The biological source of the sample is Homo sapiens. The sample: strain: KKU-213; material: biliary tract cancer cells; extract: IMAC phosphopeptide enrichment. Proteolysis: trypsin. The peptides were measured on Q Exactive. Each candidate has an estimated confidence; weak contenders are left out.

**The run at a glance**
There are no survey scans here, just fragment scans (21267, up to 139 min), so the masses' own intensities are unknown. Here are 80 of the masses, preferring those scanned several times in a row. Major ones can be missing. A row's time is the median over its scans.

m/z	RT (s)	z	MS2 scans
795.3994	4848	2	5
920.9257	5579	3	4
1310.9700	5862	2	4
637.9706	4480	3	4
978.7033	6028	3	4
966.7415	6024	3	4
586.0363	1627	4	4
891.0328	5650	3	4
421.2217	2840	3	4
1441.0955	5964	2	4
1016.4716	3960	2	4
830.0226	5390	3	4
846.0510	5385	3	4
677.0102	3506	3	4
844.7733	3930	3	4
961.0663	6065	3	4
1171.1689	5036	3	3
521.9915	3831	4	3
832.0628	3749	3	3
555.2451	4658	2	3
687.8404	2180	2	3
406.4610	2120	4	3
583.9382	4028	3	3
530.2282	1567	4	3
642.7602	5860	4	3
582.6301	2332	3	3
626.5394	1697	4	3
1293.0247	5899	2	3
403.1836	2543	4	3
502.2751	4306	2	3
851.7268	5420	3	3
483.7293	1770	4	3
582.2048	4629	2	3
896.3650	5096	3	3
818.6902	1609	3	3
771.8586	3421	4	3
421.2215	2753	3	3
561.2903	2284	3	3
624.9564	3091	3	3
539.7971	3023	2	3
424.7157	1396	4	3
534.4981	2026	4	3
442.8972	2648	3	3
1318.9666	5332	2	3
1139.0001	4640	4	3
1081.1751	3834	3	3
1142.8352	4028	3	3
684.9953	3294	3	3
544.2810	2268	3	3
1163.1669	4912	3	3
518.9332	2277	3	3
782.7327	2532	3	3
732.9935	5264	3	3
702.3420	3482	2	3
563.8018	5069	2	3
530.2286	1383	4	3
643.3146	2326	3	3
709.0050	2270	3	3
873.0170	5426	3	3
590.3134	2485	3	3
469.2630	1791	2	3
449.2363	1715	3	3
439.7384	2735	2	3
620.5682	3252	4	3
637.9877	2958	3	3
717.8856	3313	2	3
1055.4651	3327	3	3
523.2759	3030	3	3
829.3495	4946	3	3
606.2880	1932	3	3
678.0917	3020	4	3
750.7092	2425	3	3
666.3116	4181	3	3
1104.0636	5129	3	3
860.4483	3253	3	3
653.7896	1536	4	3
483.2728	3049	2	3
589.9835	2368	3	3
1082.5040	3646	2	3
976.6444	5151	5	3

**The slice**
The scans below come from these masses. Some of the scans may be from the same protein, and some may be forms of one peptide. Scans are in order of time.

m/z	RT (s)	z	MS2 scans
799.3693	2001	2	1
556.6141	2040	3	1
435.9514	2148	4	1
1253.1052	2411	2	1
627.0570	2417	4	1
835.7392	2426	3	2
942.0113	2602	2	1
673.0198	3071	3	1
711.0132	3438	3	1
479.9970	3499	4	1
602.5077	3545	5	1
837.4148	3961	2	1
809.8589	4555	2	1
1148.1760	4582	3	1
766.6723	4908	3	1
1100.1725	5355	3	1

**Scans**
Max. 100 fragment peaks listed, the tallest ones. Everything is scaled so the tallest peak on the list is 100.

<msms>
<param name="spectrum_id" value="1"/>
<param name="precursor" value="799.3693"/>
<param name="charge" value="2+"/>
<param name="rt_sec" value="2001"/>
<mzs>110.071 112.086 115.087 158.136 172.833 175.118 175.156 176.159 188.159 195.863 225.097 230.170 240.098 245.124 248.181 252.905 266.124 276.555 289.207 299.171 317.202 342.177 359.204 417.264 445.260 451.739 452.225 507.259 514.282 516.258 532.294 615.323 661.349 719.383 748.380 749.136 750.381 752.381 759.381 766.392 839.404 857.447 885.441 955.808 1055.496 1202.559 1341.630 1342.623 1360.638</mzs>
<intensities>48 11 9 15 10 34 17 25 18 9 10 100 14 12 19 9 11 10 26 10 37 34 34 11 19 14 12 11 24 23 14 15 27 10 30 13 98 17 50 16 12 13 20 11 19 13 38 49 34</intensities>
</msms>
Ranked matches:
- (+229.16)-SQSFS(+79.97)HQQPSR - likely
- (+229.16)-SQS(+79.97)FSHQQPSR - unlikely
From: Trafficking protein particle complex subunit 14 (TRAPPC14, Q8WVR3)
Matched peaks under the best match: 110.071 [Imm-H]; 112.086 [Imm-R-NH3]; 175.118 [y1]; 230.170 [whole tag]; 245.124 [y2-NH3]; 266.124 [HQ internal]; 289.207 [a1]; 317.202 [b1]; 342.177 [y3-NH3]; 359.204 [y3]; 417.264 [a2]; 445.260 [b2]; 507.259 [b7-H3PO4^2]; 514.282 [b3-H2O]; 532.294 [b3]; 615.323 [y5]; 661.349 [b4-H2O]; 748.380 [b5-H3PO4]; 750.381 [precursor-H3PO4^2]; 752.381 [y6]; 885.441 [b6-H3PO4]; 1055.496 [y9-H3PO4]

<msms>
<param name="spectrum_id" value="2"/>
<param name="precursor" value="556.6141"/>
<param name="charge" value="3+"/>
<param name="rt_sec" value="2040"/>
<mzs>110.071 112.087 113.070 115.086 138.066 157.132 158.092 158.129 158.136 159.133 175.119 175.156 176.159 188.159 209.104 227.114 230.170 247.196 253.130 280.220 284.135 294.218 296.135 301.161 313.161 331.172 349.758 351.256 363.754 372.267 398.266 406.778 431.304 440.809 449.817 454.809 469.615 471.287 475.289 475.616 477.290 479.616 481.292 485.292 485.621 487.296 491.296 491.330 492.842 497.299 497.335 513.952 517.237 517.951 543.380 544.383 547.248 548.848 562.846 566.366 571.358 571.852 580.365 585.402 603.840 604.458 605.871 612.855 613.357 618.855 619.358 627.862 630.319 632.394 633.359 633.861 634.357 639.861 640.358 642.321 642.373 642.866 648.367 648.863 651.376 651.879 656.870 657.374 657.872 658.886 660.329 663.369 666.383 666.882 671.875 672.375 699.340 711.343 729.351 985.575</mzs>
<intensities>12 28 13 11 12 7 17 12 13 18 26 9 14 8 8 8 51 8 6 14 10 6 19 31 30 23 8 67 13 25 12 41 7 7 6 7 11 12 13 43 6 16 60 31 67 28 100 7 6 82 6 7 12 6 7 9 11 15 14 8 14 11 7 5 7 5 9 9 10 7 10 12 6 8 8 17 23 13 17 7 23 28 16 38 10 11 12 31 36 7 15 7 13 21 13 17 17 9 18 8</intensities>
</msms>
Ranked matches:
- (+229.16)-K(+229.16)RS(+79.97)ISESS(+79.97)R - possible
- (+229.16)-K(+229.16)RS(+79.97)ISES(+79.97)SR - unlikely
From: Pinin (PNN, Q9H307)
Matched peaks under the best match: 112.087 [Imm-R-NH3]; 158.092 [y1-NH3]; 175.119 [y1]; 230.170 [whole tag]; 294.218 [b1^2]; 331.172 [y3-H3PO4]; 363.754 [b2-NH3^2]; 372.267 [b2^2]; 406.778 [b3-H3PO4^2]; 547.248 [y5-H3PO4]; 571.358 [b6-H3PO4^2]; 660.329 [y6-H3PO4]

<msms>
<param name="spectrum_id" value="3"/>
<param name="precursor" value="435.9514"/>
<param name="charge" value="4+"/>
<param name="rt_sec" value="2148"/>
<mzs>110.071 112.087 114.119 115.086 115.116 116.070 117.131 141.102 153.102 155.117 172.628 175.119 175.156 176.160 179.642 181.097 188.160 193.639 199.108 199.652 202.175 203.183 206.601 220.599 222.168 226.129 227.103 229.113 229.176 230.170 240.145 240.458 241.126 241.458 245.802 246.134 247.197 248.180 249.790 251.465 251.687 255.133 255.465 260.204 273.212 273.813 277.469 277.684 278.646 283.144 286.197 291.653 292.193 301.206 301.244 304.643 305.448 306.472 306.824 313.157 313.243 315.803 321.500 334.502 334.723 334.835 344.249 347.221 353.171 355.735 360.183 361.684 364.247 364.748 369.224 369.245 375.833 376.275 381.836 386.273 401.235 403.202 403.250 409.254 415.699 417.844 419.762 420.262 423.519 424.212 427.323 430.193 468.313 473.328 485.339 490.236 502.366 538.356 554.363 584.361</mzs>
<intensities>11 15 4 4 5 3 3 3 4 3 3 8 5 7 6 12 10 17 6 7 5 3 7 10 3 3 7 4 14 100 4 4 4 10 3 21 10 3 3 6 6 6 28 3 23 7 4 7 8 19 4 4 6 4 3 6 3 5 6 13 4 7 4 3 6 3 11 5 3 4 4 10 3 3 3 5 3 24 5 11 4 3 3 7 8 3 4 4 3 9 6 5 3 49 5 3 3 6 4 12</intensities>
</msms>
Ranked matches: unknown

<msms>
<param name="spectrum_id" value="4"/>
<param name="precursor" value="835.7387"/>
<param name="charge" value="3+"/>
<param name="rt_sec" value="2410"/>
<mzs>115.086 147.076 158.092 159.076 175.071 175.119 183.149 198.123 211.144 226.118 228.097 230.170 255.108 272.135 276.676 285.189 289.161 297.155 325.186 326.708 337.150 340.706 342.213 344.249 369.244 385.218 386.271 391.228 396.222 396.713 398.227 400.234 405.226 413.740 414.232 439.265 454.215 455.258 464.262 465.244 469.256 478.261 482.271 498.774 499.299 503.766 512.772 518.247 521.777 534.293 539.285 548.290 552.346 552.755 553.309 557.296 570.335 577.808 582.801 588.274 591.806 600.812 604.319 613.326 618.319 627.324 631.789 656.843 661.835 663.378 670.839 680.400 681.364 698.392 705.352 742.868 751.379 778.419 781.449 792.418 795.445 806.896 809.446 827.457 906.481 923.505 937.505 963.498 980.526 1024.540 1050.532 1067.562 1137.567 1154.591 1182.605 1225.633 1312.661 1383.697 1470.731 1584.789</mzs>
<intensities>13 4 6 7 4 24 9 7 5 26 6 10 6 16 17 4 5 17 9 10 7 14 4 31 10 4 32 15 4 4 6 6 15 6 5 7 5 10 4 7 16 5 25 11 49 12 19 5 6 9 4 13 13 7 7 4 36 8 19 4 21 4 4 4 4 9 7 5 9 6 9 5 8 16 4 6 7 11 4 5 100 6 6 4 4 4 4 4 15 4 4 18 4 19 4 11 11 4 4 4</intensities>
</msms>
Ranked matches:
- (+229.16)-RPS(+79.97)QEQSASASSGQPQAPLNR - confident
From: FK506-binding protein 15 (FKBP15, Q5T1M5)
Matched peaks: 147.076 [SS-CO internal]; 158.092 [y1-NH3]; 159.076 [SA internal]; 175.071 [SS internal]; 175.119 [y1]; 183.149 [PL-CO internal]; 198.123 [QP-CO internal]; 211.144 [PL internal]; 226.118 [QP internal]; 230.170 [whole tag]; 272.135 [y2-NH3]; 276.676 [b3-H3PO4^2]; 289.161 [y2]; 297.155 [PQA internal]; 325.186 [PLN internal]; 340.706 [b4-H3PO4^2]; 385.218 [y3-NH3]; 386.271 [b1]; 396.222 [APLN internal]; 398.227 [y7^2]; 405.226 [b5-H3PO4^2]; 454.215 [b5^2]; 469.256 [b6-H3PO4^2]; 482.271 [y4-NH3]; 499.299 [y4]; 512.772 [b7-H3PO4^2]; 518.247 [b6^2]; 548.290 [b8-H3PO4^2]; 552.346 [b3-H3PO4]; 552.755 [b7-H2O^2]; 553.309 [y5-NH3]; 570.335 [y5]; 588.274 [b8-H2O^2]; 591.806 [b9-H3PO4^2]; 604.319 [y12-H2O^2]; 627.324 [b10-H3PO4^2]; 631.789 [b9-H2O^2]; 670.839 [b11-H3PO4^2]; 680.400 [b4-H3PO4]; 681.364 [y6-NH3]; 698.392 [y6]; 742.868 [b13-H3PO4^2]; 778.419 [y7-NH3]; 795.445 [y7]; 806.896 [b14-H3PO4^2]; 809.446 [b5-H3PO4]; 906.481 [y8-NH3]; 923.505 [y8]; 937.505 [b6-H3PO4]; 963.498 [y9-NH3]; 980.526 [y9]; 1024.540 [b7-H3PO4]; 1050.532 [y10-NH3]; 1067.562 [y10]; 1137.567 [y11-NH3]; 1154.591 [y11]; 1182.605 [b9-H3PO4]; 1225.633 [y12]; 1312.661 [y13]; 1383.697 [y14]; 1470.731 [y15]

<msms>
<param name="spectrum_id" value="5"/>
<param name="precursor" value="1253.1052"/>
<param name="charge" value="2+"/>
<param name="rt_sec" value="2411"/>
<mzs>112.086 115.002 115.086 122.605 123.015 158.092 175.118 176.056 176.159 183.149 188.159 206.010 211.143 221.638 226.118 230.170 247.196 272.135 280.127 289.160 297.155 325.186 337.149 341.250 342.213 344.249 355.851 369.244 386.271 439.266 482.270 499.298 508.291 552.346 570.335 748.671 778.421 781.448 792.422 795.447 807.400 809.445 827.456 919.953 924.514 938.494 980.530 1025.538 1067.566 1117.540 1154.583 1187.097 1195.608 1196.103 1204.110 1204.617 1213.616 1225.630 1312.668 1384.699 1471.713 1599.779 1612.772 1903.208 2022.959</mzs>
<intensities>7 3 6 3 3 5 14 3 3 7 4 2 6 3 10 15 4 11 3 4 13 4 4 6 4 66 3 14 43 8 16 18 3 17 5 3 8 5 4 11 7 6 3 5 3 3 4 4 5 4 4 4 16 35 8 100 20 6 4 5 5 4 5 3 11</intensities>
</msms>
Same neutral mass as scan 4, at another charge and at about the same time. A modification may sit on another residue here, which would move the fragments between the two sites. The peaks in common include that scan's y4, y5, y7, y9, y10, y11, y12 and y13.
Ranked matches:
- (+229.16)-RPSQEQS(+79.97)ASASSGQPQAPLNR - likely
- (+229.16)-RPSQEQSAS(+79.97)ASSGQPQAPLNR - unlikely
- (+229.16)-RPS(+79.97)QEQSASASSGQPQAPLNR - unlikely
From: FK506-binding protein 15 (FKBP15, Q5T1M5)
Matched peaks under the best match: 112.086 [Imm-R-NH3]; 158.092 [y1-NH3]; 175.118 [y1]; 230.170 [whole tag]; 272.135 [y2-NH3]; 289.160 [y2]; 297.155 [PQA internal]; 325.186 [PLN internal]; 386.271 [b1]; 482.270 [y4-NH3]; 499.298 [y4]; 552.346 [b3-H2O]; 570.335 [y5]; 778.421 [y7-NH3]; 795.447 [y7]; 809.445 [b5-H2O]; 827.456 [b5]; 938.494 [b6-NH3]; 980.530 [y9]; 1067.566 [y10]; 1154.583 [y11]; 1204.110 [precursor-H3PO4^2]; 1225.630 [y12]; 1312.668 [y13]; 1612.772 [b14-H3PO4]

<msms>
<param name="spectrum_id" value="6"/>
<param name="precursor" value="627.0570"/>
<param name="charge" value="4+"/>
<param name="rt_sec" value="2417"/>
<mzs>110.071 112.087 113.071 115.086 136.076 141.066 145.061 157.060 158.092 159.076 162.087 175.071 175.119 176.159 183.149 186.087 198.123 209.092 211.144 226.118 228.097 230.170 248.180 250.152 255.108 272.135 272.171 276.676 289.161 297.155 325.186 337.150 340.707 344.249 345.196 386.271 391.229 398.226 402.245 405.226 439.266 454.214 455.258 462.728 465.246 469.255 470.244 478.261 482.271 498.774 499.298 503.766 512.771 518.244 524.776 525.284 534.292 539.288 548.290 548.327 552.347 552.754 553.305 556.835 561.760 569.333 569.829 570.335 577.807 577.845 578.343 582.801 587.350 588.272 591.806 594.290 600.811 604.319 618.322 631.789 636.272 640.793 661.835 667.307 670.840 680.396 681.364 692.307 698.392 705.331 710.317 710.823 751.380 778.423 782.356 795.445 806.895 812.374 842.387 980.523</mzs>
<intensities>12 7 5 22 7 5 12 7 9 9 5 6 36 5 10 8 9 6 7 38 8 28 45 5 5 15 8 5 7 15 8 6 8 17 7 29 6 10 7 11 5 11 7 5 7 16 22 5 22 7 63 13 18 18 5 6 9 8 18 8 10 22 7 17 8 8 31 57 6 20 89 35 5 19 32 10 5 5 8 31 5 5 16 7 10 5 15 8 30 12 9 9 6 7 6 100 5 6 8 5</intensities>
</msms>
Same neutral mass as scan 4, in a different charge state and at about the same time. Recurring here: scan 4's y1, y2, y4, y5, y6, y7, y7^2 and y9.
Ranked matches:
- (+229.16)-RPS(+79.97)QEQSASASSGQPQAPLNR - confident
From: FK506-binding protein 15 (FKBP15, Q5T1M5)
Matched peaks: 112.087 [Imm-R-NH3]; 141.066 [SA-H2O internal]; 145.061 [SG internal]; 157.060 [SS-H2O internal]; 158.092 [y1-NH3]; 159.076 [SA internal]; 175.071 [SS internal]; 175.119 [y1]; 183.149 [PL-CO internal]; 186.087 [GQ internal]; 198.123 [QP-CO internal]; 211.144 [PL internal]; 226.118 [QP internal]; 230.170 [whole tag]; 250.152 [y4^2]; 272.135 [y2-NH3]; 276.676 [b3-H3PO4^2]; 289.161 [y2]; 297.155 [PQA internal]; 325.186 [PLN internal]; 340.707 [b4-H3PO4^2]; 386.271 [b1]; 398.226 [y7^2]; 402.245 [y3]; 405.226 [b5-H3PO4^2]; 454.214 [b5^2]; 469.255 [b6-H3PO4^2]; 482.271 [y4-NH3]; 499.298 [y4]; 512.771 [b7-H3PO4^2]; 518.244 [b6^2]; 548.290 [b8-H3PO4^2]; 552.347 [b3-H3PO4]; 552.754 [b7-H2O^2]; 553.305 [y5-NH3]; 561.760 [b7^2]; 570.335 [y5]; 588.272 [b8-H2O^2]; 591.806 [b9-H3PO4^2]; 631.789 [b9-H2O^2]; 640.793 [b9^2]; 667.307 [b10-H2O^2]; 670.840 [b11-H3PO4^2]; 680.396 [b4-H3PO4]; 681.364 [y6-NH3]; 698.392 [y6]; 710.823 [b11-H2O^2]; 778.423 [y7-NH3]; 795.445 [y7]; 806.895 [b14-H3PO4^2]; 980.523 [y9]

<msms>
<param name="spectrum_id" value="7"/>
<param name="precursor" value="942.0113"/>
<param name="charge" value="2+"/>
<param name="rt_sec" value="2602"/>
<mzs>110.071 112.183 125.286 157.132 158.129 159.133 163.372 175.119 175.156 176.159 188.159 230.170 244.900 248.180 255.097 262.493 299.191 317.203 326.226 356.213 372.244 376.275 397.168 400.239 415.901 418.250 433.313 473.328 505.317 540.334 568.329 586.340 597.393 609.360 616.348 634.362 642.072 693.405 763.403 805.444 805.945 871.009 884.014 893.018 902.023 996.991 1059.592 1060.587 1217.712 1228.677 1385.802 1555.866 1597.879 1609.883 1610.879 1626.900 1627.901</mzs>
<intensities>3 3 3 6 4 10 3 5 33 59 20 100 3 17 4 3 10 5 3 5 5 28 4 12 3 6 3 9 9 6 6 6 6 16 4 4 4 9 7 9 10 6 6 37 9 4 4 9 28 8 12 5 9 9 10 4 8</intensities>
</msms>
Ranked matches:
- (+229.16)-ST(+79.97)PAPK(+229.16)EEEK(+229.16) - likely
- (+229.16)-S(+79.97)TPAPK(+229.16)EEEK(+229.16) - unlikely
From: E3 ubiquitin-protein ligase UBR5 (UBR5, O95071)
Matched peaks under the best match: 230.170 [whole tag]; 317.203 [b1]; 376.275 [y1]; 400.239 [b2-H3PO4]; 505.317 [y2]; 568.329 [b4-H3PO4]; 609.360 [y6^2]; 616.348 [y3-H2O]; 634.362 [y3]; 693.405 [y8^2]; 763.403 [y4]; 893.018 [precursor-H3PO4^2]; 1217.712 [y6]; 1385.802 [y8]

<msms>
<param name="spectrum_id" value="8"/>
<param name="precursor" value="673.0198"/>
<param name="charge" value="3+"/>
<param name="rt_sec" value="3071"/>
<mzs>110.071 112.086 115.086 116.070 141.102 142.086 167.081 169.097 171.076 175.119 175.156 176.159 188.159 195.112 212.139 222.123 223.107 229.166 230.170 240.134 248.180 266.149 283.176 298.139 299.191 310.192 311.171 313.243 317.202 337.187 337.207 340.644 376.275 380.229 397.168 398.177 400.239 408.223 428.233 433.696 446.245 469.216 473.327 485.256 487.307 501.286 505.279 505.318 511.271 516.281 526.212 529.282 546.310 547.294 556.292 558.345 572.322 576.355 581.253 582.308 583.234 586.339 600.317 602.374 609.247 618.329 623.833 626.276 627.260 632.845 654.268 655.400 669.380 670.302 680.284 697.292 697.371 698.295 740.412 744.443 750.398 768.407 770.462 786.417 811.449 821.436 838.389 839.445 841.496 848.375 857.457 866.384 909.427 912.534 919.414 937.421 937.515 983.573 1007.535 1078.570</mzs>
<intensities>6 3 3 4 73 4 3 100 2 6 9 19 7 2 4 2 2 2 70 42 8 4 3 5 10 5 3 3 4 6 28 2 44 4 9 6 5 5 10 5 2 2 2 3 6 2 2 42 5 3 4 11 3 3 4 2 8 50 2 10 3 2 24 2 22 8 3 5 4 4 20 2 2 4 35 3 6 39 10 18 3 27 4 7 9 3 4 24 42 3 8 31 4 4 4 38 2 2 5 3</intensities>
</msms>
Ranked matches:
- (+229.16)-S(+79.97)ETAPAAPAAPAPAEK(+229.16) - probable
From: Histone H1.4 (H1-4, P10412)
Matched peaks: 141.102 [AP-CO internal]; 169.097 [AP internal]; 230.170 [whole tag]; 240.134 [APA internal]; 266.149 [PAP internal]; 298.139 [PAE internal]; 311.171 [APAA internal]; 337.187 [PAAP internal]; 337.207 [y4^2]; 376.275 [y1]; 397.168 [b1]; 408.223 [PAAPA internal]; 428.233 [b2-H3PO4]; 487.307 [y2-H2O]; 505.279 [PAAPAP internal]; 505.318 [y2]; 526.212 [b2]; 529.282 [b3-H3PO4]; 558.345 [y3-H2O]; 576.355 [y3]; 600.317 [b4-H3PO4]; 609.247 [b3-H2O]; 627.260 [b3]; 655.400 [y4-H2O]; 670.302 [a4]; 680.284 [b4-H2O]; 697.371 [b5-H3PO4]; 698.295 [b4]; 744.443 [y5]; 768.407 [b6-H3PO4]; 838.389 [a6]; 839.445 [b7-H3PO4]; 841.496 [y6]; 848.375 [b6-H2O]; 866.384 [b6]; 909.427 [a7]; 912.534 [y7]; 919.414 [b7-H2O]; 937.421 [b7]; 983.573 [y8]; 1007.535 [b9-H3PO4]; 1078.570 [b10-H3PO4]

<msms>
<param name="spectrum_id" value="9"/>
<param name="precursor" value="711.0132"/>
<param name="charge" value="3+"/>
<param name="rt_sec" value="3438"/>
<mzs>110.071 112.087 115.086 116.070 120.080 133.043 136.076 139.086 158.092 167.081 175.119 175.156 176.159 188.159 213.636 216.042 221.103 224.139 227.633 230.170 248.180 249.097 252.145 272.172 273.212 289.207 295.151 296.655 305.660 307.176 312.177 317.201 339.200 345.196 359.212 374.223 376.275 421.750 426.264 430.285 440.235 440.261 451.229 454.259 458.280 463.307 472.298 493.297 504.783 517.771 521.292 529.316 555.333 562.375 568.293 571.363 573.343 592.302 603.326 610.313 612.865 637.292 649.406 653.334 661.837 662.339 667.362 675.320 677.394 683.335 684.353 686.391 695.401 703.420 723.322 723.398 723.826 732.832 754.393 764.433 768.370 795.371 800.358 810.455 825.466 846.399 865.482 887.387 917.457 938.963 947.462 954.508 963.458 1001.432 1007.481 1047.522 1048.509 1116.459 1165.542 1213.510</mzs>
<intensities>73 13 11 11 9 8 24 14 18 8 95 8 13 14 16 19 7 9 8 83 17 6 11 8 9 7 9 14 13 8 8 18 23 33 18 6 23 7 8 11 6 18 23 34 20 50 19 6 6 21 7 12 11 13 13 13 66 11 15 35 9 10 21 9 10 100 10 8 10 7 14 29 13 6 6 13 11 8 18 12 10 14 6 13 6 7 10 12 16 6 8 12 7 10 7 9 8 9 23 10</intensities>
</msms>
Ranked matches:
- (+229.16)-DILDREY(+79.97)YSVQQHR - probable
- (+229.16)-DILDREYY(+79.97)SVQQHR - unlikely
From: Macrophage-stimulating protein receptor (MST1R, Q04912)
Matched peaks under the best match: 110.071 [Imm-H]; 112.087 [Imm-R-NH3]; 136.076 [Imm-Y]; 158.092 [y1-NH3]; 175.119 [y1]; 216.042 [Imm-Y(ph)]; 230.170 [whole tag]; 295.151 [y2-NH3]; 312.177 [y2]; 317.201 [a1]; 345.196 [b1]; 421.750 [b5^2]; 430.285 [a2]; 440.235 [y3]; 458.280 [b2]; 568.293 [y4]; 571.363 [b3]; 667.362 [y5]; 686.391 [b4]; 723.322 [y10^2]; 723.826 [b9-H2O^2]; 732.832 [b9^2]; 754.393 [y6]; 825.466 [b5-NH3]; 846.399 [b11^2]; 917.457 [y7]; 954.508 [b6-NH3]

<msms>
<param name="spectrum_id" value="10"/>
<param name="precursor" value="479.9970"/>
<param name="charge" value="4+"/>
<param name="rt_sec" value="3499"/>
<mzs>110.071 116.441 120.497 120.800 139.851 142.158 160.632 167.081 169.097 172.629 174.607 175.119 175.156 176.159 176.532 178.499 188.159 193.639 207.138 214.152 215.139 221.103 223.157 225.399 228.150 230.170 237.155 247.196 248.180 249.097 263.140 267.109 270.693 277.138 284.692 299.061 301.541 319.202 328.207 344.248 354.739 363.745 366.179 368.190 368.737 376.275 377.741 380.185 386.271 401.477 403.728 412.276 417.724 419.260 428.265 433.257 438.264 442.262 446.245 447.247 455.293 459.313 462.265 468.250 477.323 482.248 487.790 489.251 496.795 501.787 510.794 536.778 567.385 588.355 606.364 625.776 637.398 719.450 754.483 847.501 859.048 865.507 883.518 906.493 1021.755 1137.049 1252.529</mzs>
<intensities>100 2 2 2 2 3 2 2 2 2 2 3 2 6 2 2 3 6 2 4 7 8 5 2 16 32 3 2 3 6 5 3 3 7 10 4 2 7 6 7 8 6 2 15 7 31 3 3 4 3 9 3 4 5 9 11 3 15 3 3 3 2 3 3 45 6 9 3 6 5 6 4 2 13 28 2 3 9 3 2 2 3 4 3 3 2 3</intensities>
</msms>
Ranked matches:
- (+229.16)-RS(+79.97)LS(+79.97)VEHLETK(+229.16) - confident
From: Tyrosine-protein phosphatase non-receptor type 3 (PTPN3, P26045)
Matched peaks: 110.071 [Imm-H]; 193.639 [b1^2]; 228.150 [b2-H3PO4^2]; 230.170 [whole tag]; 249.097 [EH-H2O internal]; 267.109 [EH internal]; 277.138 [b2^2]; 284.692 [b3-H3PO4^2]; 366.179 [VEH internal]; 368.190 [b4-H3PO4^2]; 376.275 [y1]; 386.271 [b1]; 417.724 [b5-H3PO4^2]; 455.293 [b2-H3PO4]; 459.313 [y2-H2O]; 477.323 [y2]; 482.248 [b6-H3PO4^2]; 588.355 [y3-H2O]; 606.364 [y3]; 719.450 [y4]

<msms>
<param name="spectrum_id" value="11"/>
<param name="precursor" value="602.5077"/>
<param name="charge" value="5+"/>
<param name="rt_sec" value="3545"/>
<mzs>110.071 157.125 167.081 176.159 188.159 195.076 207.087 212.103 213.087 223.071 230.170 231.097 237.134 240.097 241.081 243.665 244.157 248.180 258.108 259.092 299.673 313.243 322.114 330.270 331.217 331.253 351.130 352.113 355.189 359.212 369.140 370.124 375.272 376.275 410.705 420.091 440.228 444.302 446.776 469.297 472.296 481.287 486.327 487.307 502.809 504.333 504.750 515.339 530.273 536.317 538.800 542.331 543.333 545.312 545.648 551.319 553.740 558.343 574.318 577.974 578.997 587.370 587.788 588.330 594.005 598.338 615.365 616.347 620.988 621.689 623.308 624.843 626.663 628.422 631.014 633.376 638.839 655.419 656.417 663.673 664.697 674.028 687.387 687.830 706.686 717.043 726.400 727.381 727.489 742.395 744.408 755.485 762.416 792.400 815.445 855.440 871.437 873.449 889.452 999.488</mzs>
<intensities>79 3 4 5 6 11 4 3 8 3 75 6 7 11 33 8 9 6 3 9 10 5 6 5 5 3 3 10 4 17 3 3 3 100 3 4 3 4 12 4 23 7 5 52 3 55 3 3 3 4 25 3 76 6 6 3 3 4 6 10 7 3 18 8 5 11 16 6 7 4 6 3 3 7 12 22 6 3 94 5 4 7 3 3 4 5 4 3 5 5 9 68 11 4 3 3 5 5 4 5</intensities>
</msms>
Ranked matches:
- (+229.16)-EIAIVHS(+79.97)DAEK(+229.16)EQEEEEQK(+229.16) - confident
From: Pinin (PNN, Q9H307)
Matched peaks: 110.071 [Imm-H]; 230.170 [whole tag]; 231.097 [EE-CO internal]; 237.134 [VH internal]; 240.097 [EQ-H2O internal]; 241.081 [EE-H2O internal]; 244.157 [y2-NH3^2]; 258.108 [EQ internal]; 259.092 [EE internal]; 331.217 [a1]; 359.212 [b1]; 376.275 [y1]; 420.091 [HS(+79.97)D internal]; 444.302 [a2]; 446.776 [b6^2]; 472.296 [b2]; 481.287 [b7-H3PO4^2]; 486.327 [y2-H2O]; 487.307 [y2-NH3]; 504.333 [y2]; 515.339 [a3]; 530.273 [b7^2]; 538.800 [b8-H3PO4^2]; 543.333 [b3]; 558.343 [AEK(+229.16) internal]; 574.318 [b9-H3PO4^2]; 577.974 [b11^3]; 587.788 [b8^2]; 615.365 [y3-H2O]; 616.347 [y3-NH3]; 620.988 [b12^3]; 623.308 [b9^2]; 628.422 [a4]; 633.376 [y3]; 638.839 [b10-H3PO4^2]; 656.417 [b4]; 663.673 [b13^3]; 687.387 [AEK(+229.16)E internal]; 687.830 [b10^2]; 706.686 [b14^3]; 727.489 [a5]; 744.408 [y4-H2O]; 755.485 [b5]; 762.416 [y4]; 873.449 [y5-H2O]

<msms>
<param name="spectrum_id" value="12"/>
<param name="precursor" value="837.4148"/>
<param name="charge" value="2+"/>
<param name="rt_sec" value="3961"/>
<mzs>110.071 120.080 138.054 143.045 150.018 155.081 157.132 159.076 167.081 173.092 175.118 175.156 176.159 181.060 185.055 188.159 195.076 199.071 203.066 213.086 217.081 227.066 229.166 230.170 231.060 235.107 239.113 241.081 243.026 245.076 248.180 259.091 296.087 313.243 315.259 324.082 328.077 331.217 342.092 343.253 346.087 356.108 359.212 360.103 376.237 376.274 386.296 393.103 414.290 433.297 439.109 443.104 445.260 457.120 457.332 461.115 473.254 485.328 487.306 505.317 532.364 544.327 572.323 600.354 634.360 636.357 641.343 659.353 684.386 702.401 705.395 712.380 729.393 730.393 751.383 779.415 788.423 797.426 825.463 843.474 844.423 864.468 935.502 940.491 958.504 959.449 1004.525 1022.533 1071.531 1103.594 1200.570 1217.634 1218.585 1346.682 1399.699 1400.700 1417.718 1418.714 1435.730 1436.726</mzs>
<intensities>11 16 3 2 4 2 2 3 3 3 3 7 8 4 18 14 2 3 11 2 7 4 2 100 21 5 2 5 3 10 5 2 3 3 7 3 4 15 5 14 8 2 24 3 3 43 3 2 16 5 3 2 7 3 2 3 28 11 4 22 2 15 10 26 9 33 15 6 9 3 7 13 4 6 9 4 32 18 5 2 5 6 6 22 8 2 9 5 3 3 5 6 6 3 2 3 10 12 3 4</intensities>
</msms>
Ranked matches:
- (+229.16)-ENVS(+79.97)ALDMEK(+229.16) - confident
From: Pinin (PNN, Q9H307)
Matched peaks: 230.170 [whole tag]; 331.217 [a1]; 359.212 [b1]; 376.274 [y1]; 445.260 [a2]; 473.254 [b2]; 487.306 [y2-H2O]; 505.317 [y2]; 544.327 [a3]; 572.323 [b3]; 636.357 [y3]; 641.343 [b4-H3PO4]; 712.380 [b5-H3PO4]; 751.383 [y4]; 788.423 [precursor-H3PO4^2]; 825.463 [b6-H3PO4]; 864.468 [y5]; 935.502 [y6]; 940.491 [b7-H3PO4]; 1004.525 [y7-H3PO4]; 1071.531 [b8-H3PO4]; 1103.594 [y8-H3PO4]; 1200.570 [b9-H3PO4]; 1217.634 [y9-H3PO4]

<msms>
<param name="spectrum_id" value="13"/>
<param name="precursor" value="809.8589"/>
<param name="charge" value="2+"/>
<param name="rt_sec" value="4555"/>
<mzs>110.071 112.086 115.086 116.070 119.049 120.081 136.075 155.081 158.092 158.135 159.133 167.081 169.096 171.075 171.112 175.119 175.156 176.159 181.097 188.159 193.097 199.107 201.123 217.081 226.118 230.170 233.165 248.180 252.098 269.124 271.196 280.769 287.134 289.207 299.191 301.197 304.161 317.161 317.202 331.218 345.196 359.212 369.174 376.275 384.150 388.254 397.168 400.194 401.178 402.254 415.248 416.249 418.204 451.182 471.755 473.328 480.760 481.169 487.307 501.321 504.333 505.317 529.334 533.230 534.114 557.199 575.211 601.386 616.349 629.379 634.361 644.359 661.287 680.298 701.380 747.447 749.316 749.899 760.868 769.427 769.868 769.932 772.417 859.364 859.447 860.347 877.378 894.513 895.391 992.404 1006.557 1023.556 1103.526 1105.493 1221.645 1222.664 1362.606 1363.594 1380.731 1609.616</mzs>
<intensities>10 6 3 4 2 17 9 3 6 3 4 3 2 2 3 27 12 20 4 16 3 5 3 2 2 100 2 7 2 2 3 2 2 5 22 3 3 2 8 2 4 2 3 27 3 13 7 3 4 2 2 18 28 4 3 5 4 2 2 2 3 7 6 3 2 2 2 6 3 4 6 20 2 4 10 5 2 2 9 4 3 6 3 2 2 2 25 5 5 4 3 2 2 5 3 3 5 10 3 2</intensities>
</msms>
Ranked matches:
- (+229.16)-WLDGAS(+79.97)FDNER - confident
From: E3 ubiquitin-protein ligase UBR5 (UBR5, O95071)
Matched peaks: 112.086 [Imm-R-NH3]; 120.081 [Imm-F]; 158.092 [y1-NH3]; 175.119 [y1]; 230.170 [whole tag]; 287.134 [y2-NH3]; 304.161 [y2]; 388.254 [a1]; 400.194 [y3-H2O]; 401.178 [y3-NH3]; 416.249 [b1]; 418.204 [y3]; 529.334 [b2]; 533.230 [y4]; 644.359 [b3]; 680.298 [y5]; 701.380 [b4]; 749.316 [y6-H3PO4]; 760.868 [precursor-H3PO4^2]; 772.417 [b5]; 877.378 [y8-H3PO4]; 992.404 [y9-H3PO4]; 1103.526 [b8-H3PO4]; 1105.493 [y10-H3PO4]

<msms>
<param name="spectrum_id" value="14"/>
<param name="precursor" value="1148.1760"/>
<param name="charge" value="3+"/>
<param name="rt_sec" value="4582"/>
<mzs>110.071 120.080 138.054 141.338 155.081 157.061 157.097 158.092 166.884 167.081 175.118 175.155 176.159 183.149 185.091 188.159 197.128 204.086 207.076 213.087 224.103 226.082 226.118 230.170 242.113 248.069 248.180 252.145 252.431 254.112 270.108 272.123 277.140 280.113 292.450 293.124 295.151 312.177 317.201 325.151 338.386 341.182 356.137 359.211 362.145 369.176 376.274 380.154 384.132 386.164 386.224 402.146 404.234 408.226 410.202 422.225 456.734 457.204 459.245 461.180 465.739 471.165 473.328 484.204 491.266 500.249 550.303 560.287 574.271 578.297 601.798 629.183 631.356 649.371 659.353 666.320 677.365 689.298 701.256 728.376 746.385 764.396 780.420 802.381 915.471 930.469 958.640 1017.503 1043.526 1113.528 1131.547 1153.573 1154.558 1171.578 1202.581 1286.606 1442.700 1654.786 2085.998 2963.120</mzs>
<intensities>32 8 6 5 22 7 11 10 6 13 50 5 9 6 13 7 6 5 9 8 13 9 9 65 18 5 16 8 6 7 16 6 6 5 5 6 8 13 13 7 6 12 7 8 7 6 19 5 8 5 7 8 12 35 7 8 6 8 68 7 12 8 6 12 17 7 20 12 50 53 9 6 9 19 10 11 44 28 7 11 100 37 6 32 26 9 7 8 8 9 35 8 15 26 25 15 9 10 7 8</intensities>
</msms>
Ranked matches:
- (+229.16)-SSSSVSPS(+79.97)SNAPGSC(+57.02)SPDGVDQQLLDDFHR - likely
- (+229.16)-SSSSVSPSS(+79.97)NAPGSC(+57.02)SPDGVDQQLLDDFHR - unlikely
- (+229.16)-SSSSVS(+79.97)PSSNAPGSC(+57.02)SPDGVDQQLLDDFHR - unlikely
From: Tyrosine-protein phosphatase non-receptor type 3 (PTPN3, P26045)
Matched peaks under the best match: 110.071 [Imm-H]; 120.080 [Imm-F]; 155.081 [PG internal]; 157.097 [GV internal]; 158.092 [y1-NH3]; 167.081 [SP-H2O internal]; 175.118 [y1]; 185.091 [SP internal]; 213.087 [PD internal]; 224.103 [PGS-H2O internal]; 226.118 [APG internal]; 230.170 [whole tag]; 242.113 [PGS internal]; 248.069 [SC(+57.02) internal]; 270.108 [PDG internal]; 272.123 [DGV internal]; 295.151 [y2-NH3]; 312.177 [y2]; 317.201 [b1]; 369.176 [PDGV internal]; 386.224 [b2-H2O]; 402.146 [PGSC(+57.02) internal]; 404.234 [b2]; 459.245 [y3]; 484.204 [PDGVD internal]; 491.266 [b3]; 550.303 [a4]; 560.287 [b4-H2O]; 574.271 [y4]; 578.297 [b4]; 649.371 [a5]; 659.353 [b5-H2O]; 677.365 [b5]; 689.298 [y5]; 746.385 [b6-H2O]; 764.396 [b6]; 802.381 [y6]; 915.471 [y7]; 930.469 [b8-H3PO4]; 1017.503 [b9-H3PO4]; 1043.526 [y8]; 1131.547 [b10-H3PO4]; 1153.573 [y9-H2O]; 1154.558 [y9-NH3]; 1171.578 [y9]; 1202.581 [b11-H3PO4]; 1286.606 [y10]; 1442.700 [y12]; 1654.786 [y14]

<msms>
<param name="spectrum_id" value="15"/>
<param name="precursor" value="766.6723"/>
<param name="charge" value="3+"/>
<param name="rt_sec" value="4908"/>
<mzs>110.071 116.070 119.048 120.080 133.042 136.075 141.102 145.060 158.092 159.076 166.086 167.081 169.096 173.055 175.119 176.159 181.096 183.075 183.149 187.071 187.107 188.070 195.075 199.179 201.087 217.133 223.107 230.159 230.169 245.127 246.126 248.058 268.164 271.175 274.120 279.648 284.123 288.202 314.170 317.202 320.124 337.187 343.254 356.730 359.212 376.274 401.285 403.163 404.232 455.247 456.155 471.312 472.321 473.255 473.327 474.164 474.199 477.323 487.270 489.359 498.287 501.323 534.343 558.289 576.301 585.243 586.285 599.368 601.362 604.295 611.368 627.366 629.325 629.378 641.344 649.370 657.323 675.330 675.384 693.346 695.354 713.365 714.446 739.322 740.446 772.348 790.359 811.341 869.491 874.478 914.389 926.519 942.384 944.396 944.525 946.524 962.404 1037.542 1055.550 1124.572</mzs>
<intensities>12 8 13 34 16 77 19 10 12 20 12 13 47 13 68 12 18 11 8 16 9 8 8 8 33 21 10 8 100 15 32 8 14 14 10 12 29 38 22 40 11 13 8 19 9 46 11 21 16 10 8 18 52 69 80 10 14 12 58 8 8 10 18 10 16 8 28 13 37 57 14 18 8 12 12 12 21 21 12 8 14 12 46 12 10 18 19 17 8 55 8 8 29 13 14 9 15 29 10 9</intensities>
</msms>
Ranked matches:
- (+229.16)-SSS(+79.97)MADGDNSYC(+57.02)LEAIIR - probable
From: Unconventional myosin-Vb (MYO5B, Q9ULV0)
Matched peaks: 133.042 [Imm-C(cam)]; 136.075 [Imm-Y]; 158.092 [y1-NH3]; 175.119 [y1]; 230.169 [whole tag]; 271.175 [y2-NH3]; 288.202 [y2]; 314.170 [LEA internal]; 317.202 [b1]; 401.285 [y3]; 403.163 [C(+57.02)LE internal]; 404.232 [b2]; 472.321 [y4]; 473.255 [b3-H3PO4]; 474.199 [C(+57.02)LEA internal]; 601.362 [y5]; 604.295 [b4-H3PO4]; 675.330 [b5-H3PO4]; 714.446 [y6]; 790.359 [b6-H3PO4]; 874.478 [y7]; 962.404 [b8-H3PO4]; 1037.542 [y8]; 1124.572 [y9]

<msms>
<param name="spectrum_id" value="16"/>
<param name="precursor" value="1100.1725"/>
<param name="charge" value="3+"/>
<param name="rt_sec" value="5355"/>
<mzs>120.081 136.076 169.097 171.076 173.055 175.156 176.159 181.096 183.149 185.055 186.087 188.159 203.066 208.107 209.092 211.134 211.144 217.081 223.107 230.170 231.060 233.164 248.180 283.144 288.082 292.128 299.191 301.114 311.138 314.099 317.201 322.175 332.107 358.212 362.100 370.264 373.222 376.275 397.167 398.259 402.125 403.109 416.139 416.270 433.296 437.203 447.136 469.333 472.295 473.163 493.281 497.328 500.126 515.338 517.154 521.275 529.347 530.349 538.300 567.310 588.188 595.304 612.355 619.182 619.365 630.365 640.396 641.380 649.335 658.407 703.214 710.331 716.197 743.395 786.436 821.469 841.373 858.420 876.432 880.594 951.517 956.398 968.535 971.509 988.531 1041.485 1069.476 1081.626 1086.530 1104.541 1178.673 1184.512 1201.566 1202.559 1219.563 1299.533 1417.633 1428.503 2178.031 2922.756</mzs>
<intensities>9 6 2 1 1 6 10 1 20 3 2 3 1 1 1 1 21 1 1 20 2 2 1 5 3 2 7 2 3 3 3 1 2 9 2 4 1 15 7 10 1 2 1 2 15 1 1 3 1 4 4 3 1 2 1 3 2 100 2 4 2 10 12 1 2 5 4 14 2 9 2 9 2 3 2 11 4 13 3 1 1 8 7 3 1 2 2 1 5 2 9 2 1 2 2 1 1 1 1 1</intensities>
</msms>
Ranked matches:
- (+229.16)-SVVDMDLDDT(+79.97)DDGDDNAP(+15.99)LFYQPGK(+229.16) as its M+2 isotope - probable
- (+229.16)-S(+79.97)VVDM(+15.99)DLDDTDDGDDNAPLFYQPGK(+229.16) as its M+2 isotope - unlikely
From: E3 ubiquitin-protein ligase UBR5 (UBR5, O95071)
Matched peaks under the best match: 120.081 [Imm-F]; 136.076 [Imm-Y]; 173.055 [DG internal]; 186.087 [NA internal]; 203.066 [DD-CO internal]; 230.170 [whole tag]; 231.060 [DD internal]; 283.144 [FY-CO internal]; 288.082 [DDG internal]; 292.128 [YQ internal]; 301.114 [DNA internal]; 311.138 [FY internal]; 317.201 [b1]; 362.100 [DMD internal]; 376.275 [y1]; 398.259 [b2-H2O]; 402.125 [GDDN internal]; 403.109 [DDGD internal]; 416.139 [DDNA internal]; 416.270 [b2]; 433.296 [y2]; 497.328 [b3-H2O]; 515.338 [b3]; 530.349 [y3]; 612.355 [b4-H2O]; 630.365 [b4]; 640.396 [y4-H2O]; 641.380 [y4-NH3]; 658.407 [y4]; 743.395 [b5-H2O]; 821.469 [y5]; 858.420 [b6-H2O]; 876.432 [b6]; 951.517 [y6-NH3]; 968.535 [y6]; 971.509 [b7-H2O]; 1081.626 [y7]; 1086.530 [b8-H2O]; 1104.541 [b8]; 1201.566 [b9-H2O]; 1202.559 [b9-H2O M+1]; 1219.563 [b9]; 1417.633 [b11-H3PO4]

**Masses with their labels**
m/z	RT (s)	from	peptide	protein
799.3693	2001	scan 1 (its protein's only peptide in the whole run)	(+229.16)-SQSFS(+79.97)HQQPSR (site uncertain)	TRAPPC14 (rests on one peptide)
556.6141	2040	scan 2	(+229.16)-K(+229.16)RS(+79.97)ISESS(+79.97)R (site uncertain)	PNN
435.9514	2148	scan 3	unknown	-
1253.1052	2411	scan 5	(+229.16)-RPSQEQS(+79.97)ASASSGQPQAPLNR (site uncertain)	FKBP15
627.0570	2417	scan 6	(+229.16)-RPS(+79.97)QEQSASASSGQPQAPLNR	FKBP15
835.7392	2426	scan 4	(+229.16)-RPS(+79.97)QEQSASASSGQPQAPLNR	FKBP15
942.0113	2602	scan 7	(+229.16)-ST(+79.97)PAPK(+229.16)EEEK(+229.16) (site uncertain)	UBR5
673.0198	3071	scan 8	(+229.16)-S(+79.97)ETAPAAPAAPAPAEK(+229.16)	H1-4
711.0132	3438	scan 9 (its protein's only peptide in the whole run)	(+229.16)-DILDREY(+79.97)YSVQQHR (site uncertain)	MST1R (rests on one peptide)
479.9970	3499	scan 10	(+229.16)-RS(+79.97)LS(+79.97)VEHLETK(+229.16)	PTPN3
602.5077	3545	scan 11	(+229.16)-EIAIVHS(+79.97)DAEK(+229.16)EQEEEEQK(+229.16)	PNN
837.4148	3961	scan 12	(+229.16)-ENVS(+79.97)ALDMEK(+229.16)	PNN
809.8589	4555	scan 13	(+229.16)-WLDGAS(+79.97)FDNER	UBR5
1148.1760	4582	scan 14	(+229.16)-SSSSVSPS(+79.97)SNAPGSC(+57.02)SPDGVDQQLLDDFHR (site uncertain)	PTPN3
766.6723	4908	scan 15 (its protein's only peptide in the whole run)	(+229.16)-SSS(+79.97)MADGDNSYC(+57.02)LEAIIR	MYO5B (rests on one peptide)
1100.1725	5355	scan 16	(+229.16)-SVVDMDLDDT(+79.97)DDGDDNAP(+15.99)LFYQPGK(+229.16) as its M+2 isotope (site uncertain)	UBR5

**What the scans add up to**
- Scans 2, 11 and 12: 3 peptides of Pinin (PNN, Q9H307). These scans cover residues 341-359, 447-456 and 688-696 of its 717 residues.
- Scans 7, 13 and 16: 3 peptides of E3 ubiquitin-protein ligase UBR5 (UBR5, O95071). These scans cover residues 322-332, 636-645 and 2486-2510 of its 2799 residues.
- Scans 10 and 14: 2 peptides of Tyrosine-protein phosphatase non-receptor type 3 (PTPN3, P26045). These scans cover residues 356-366 and 454-483 of its 913 residues.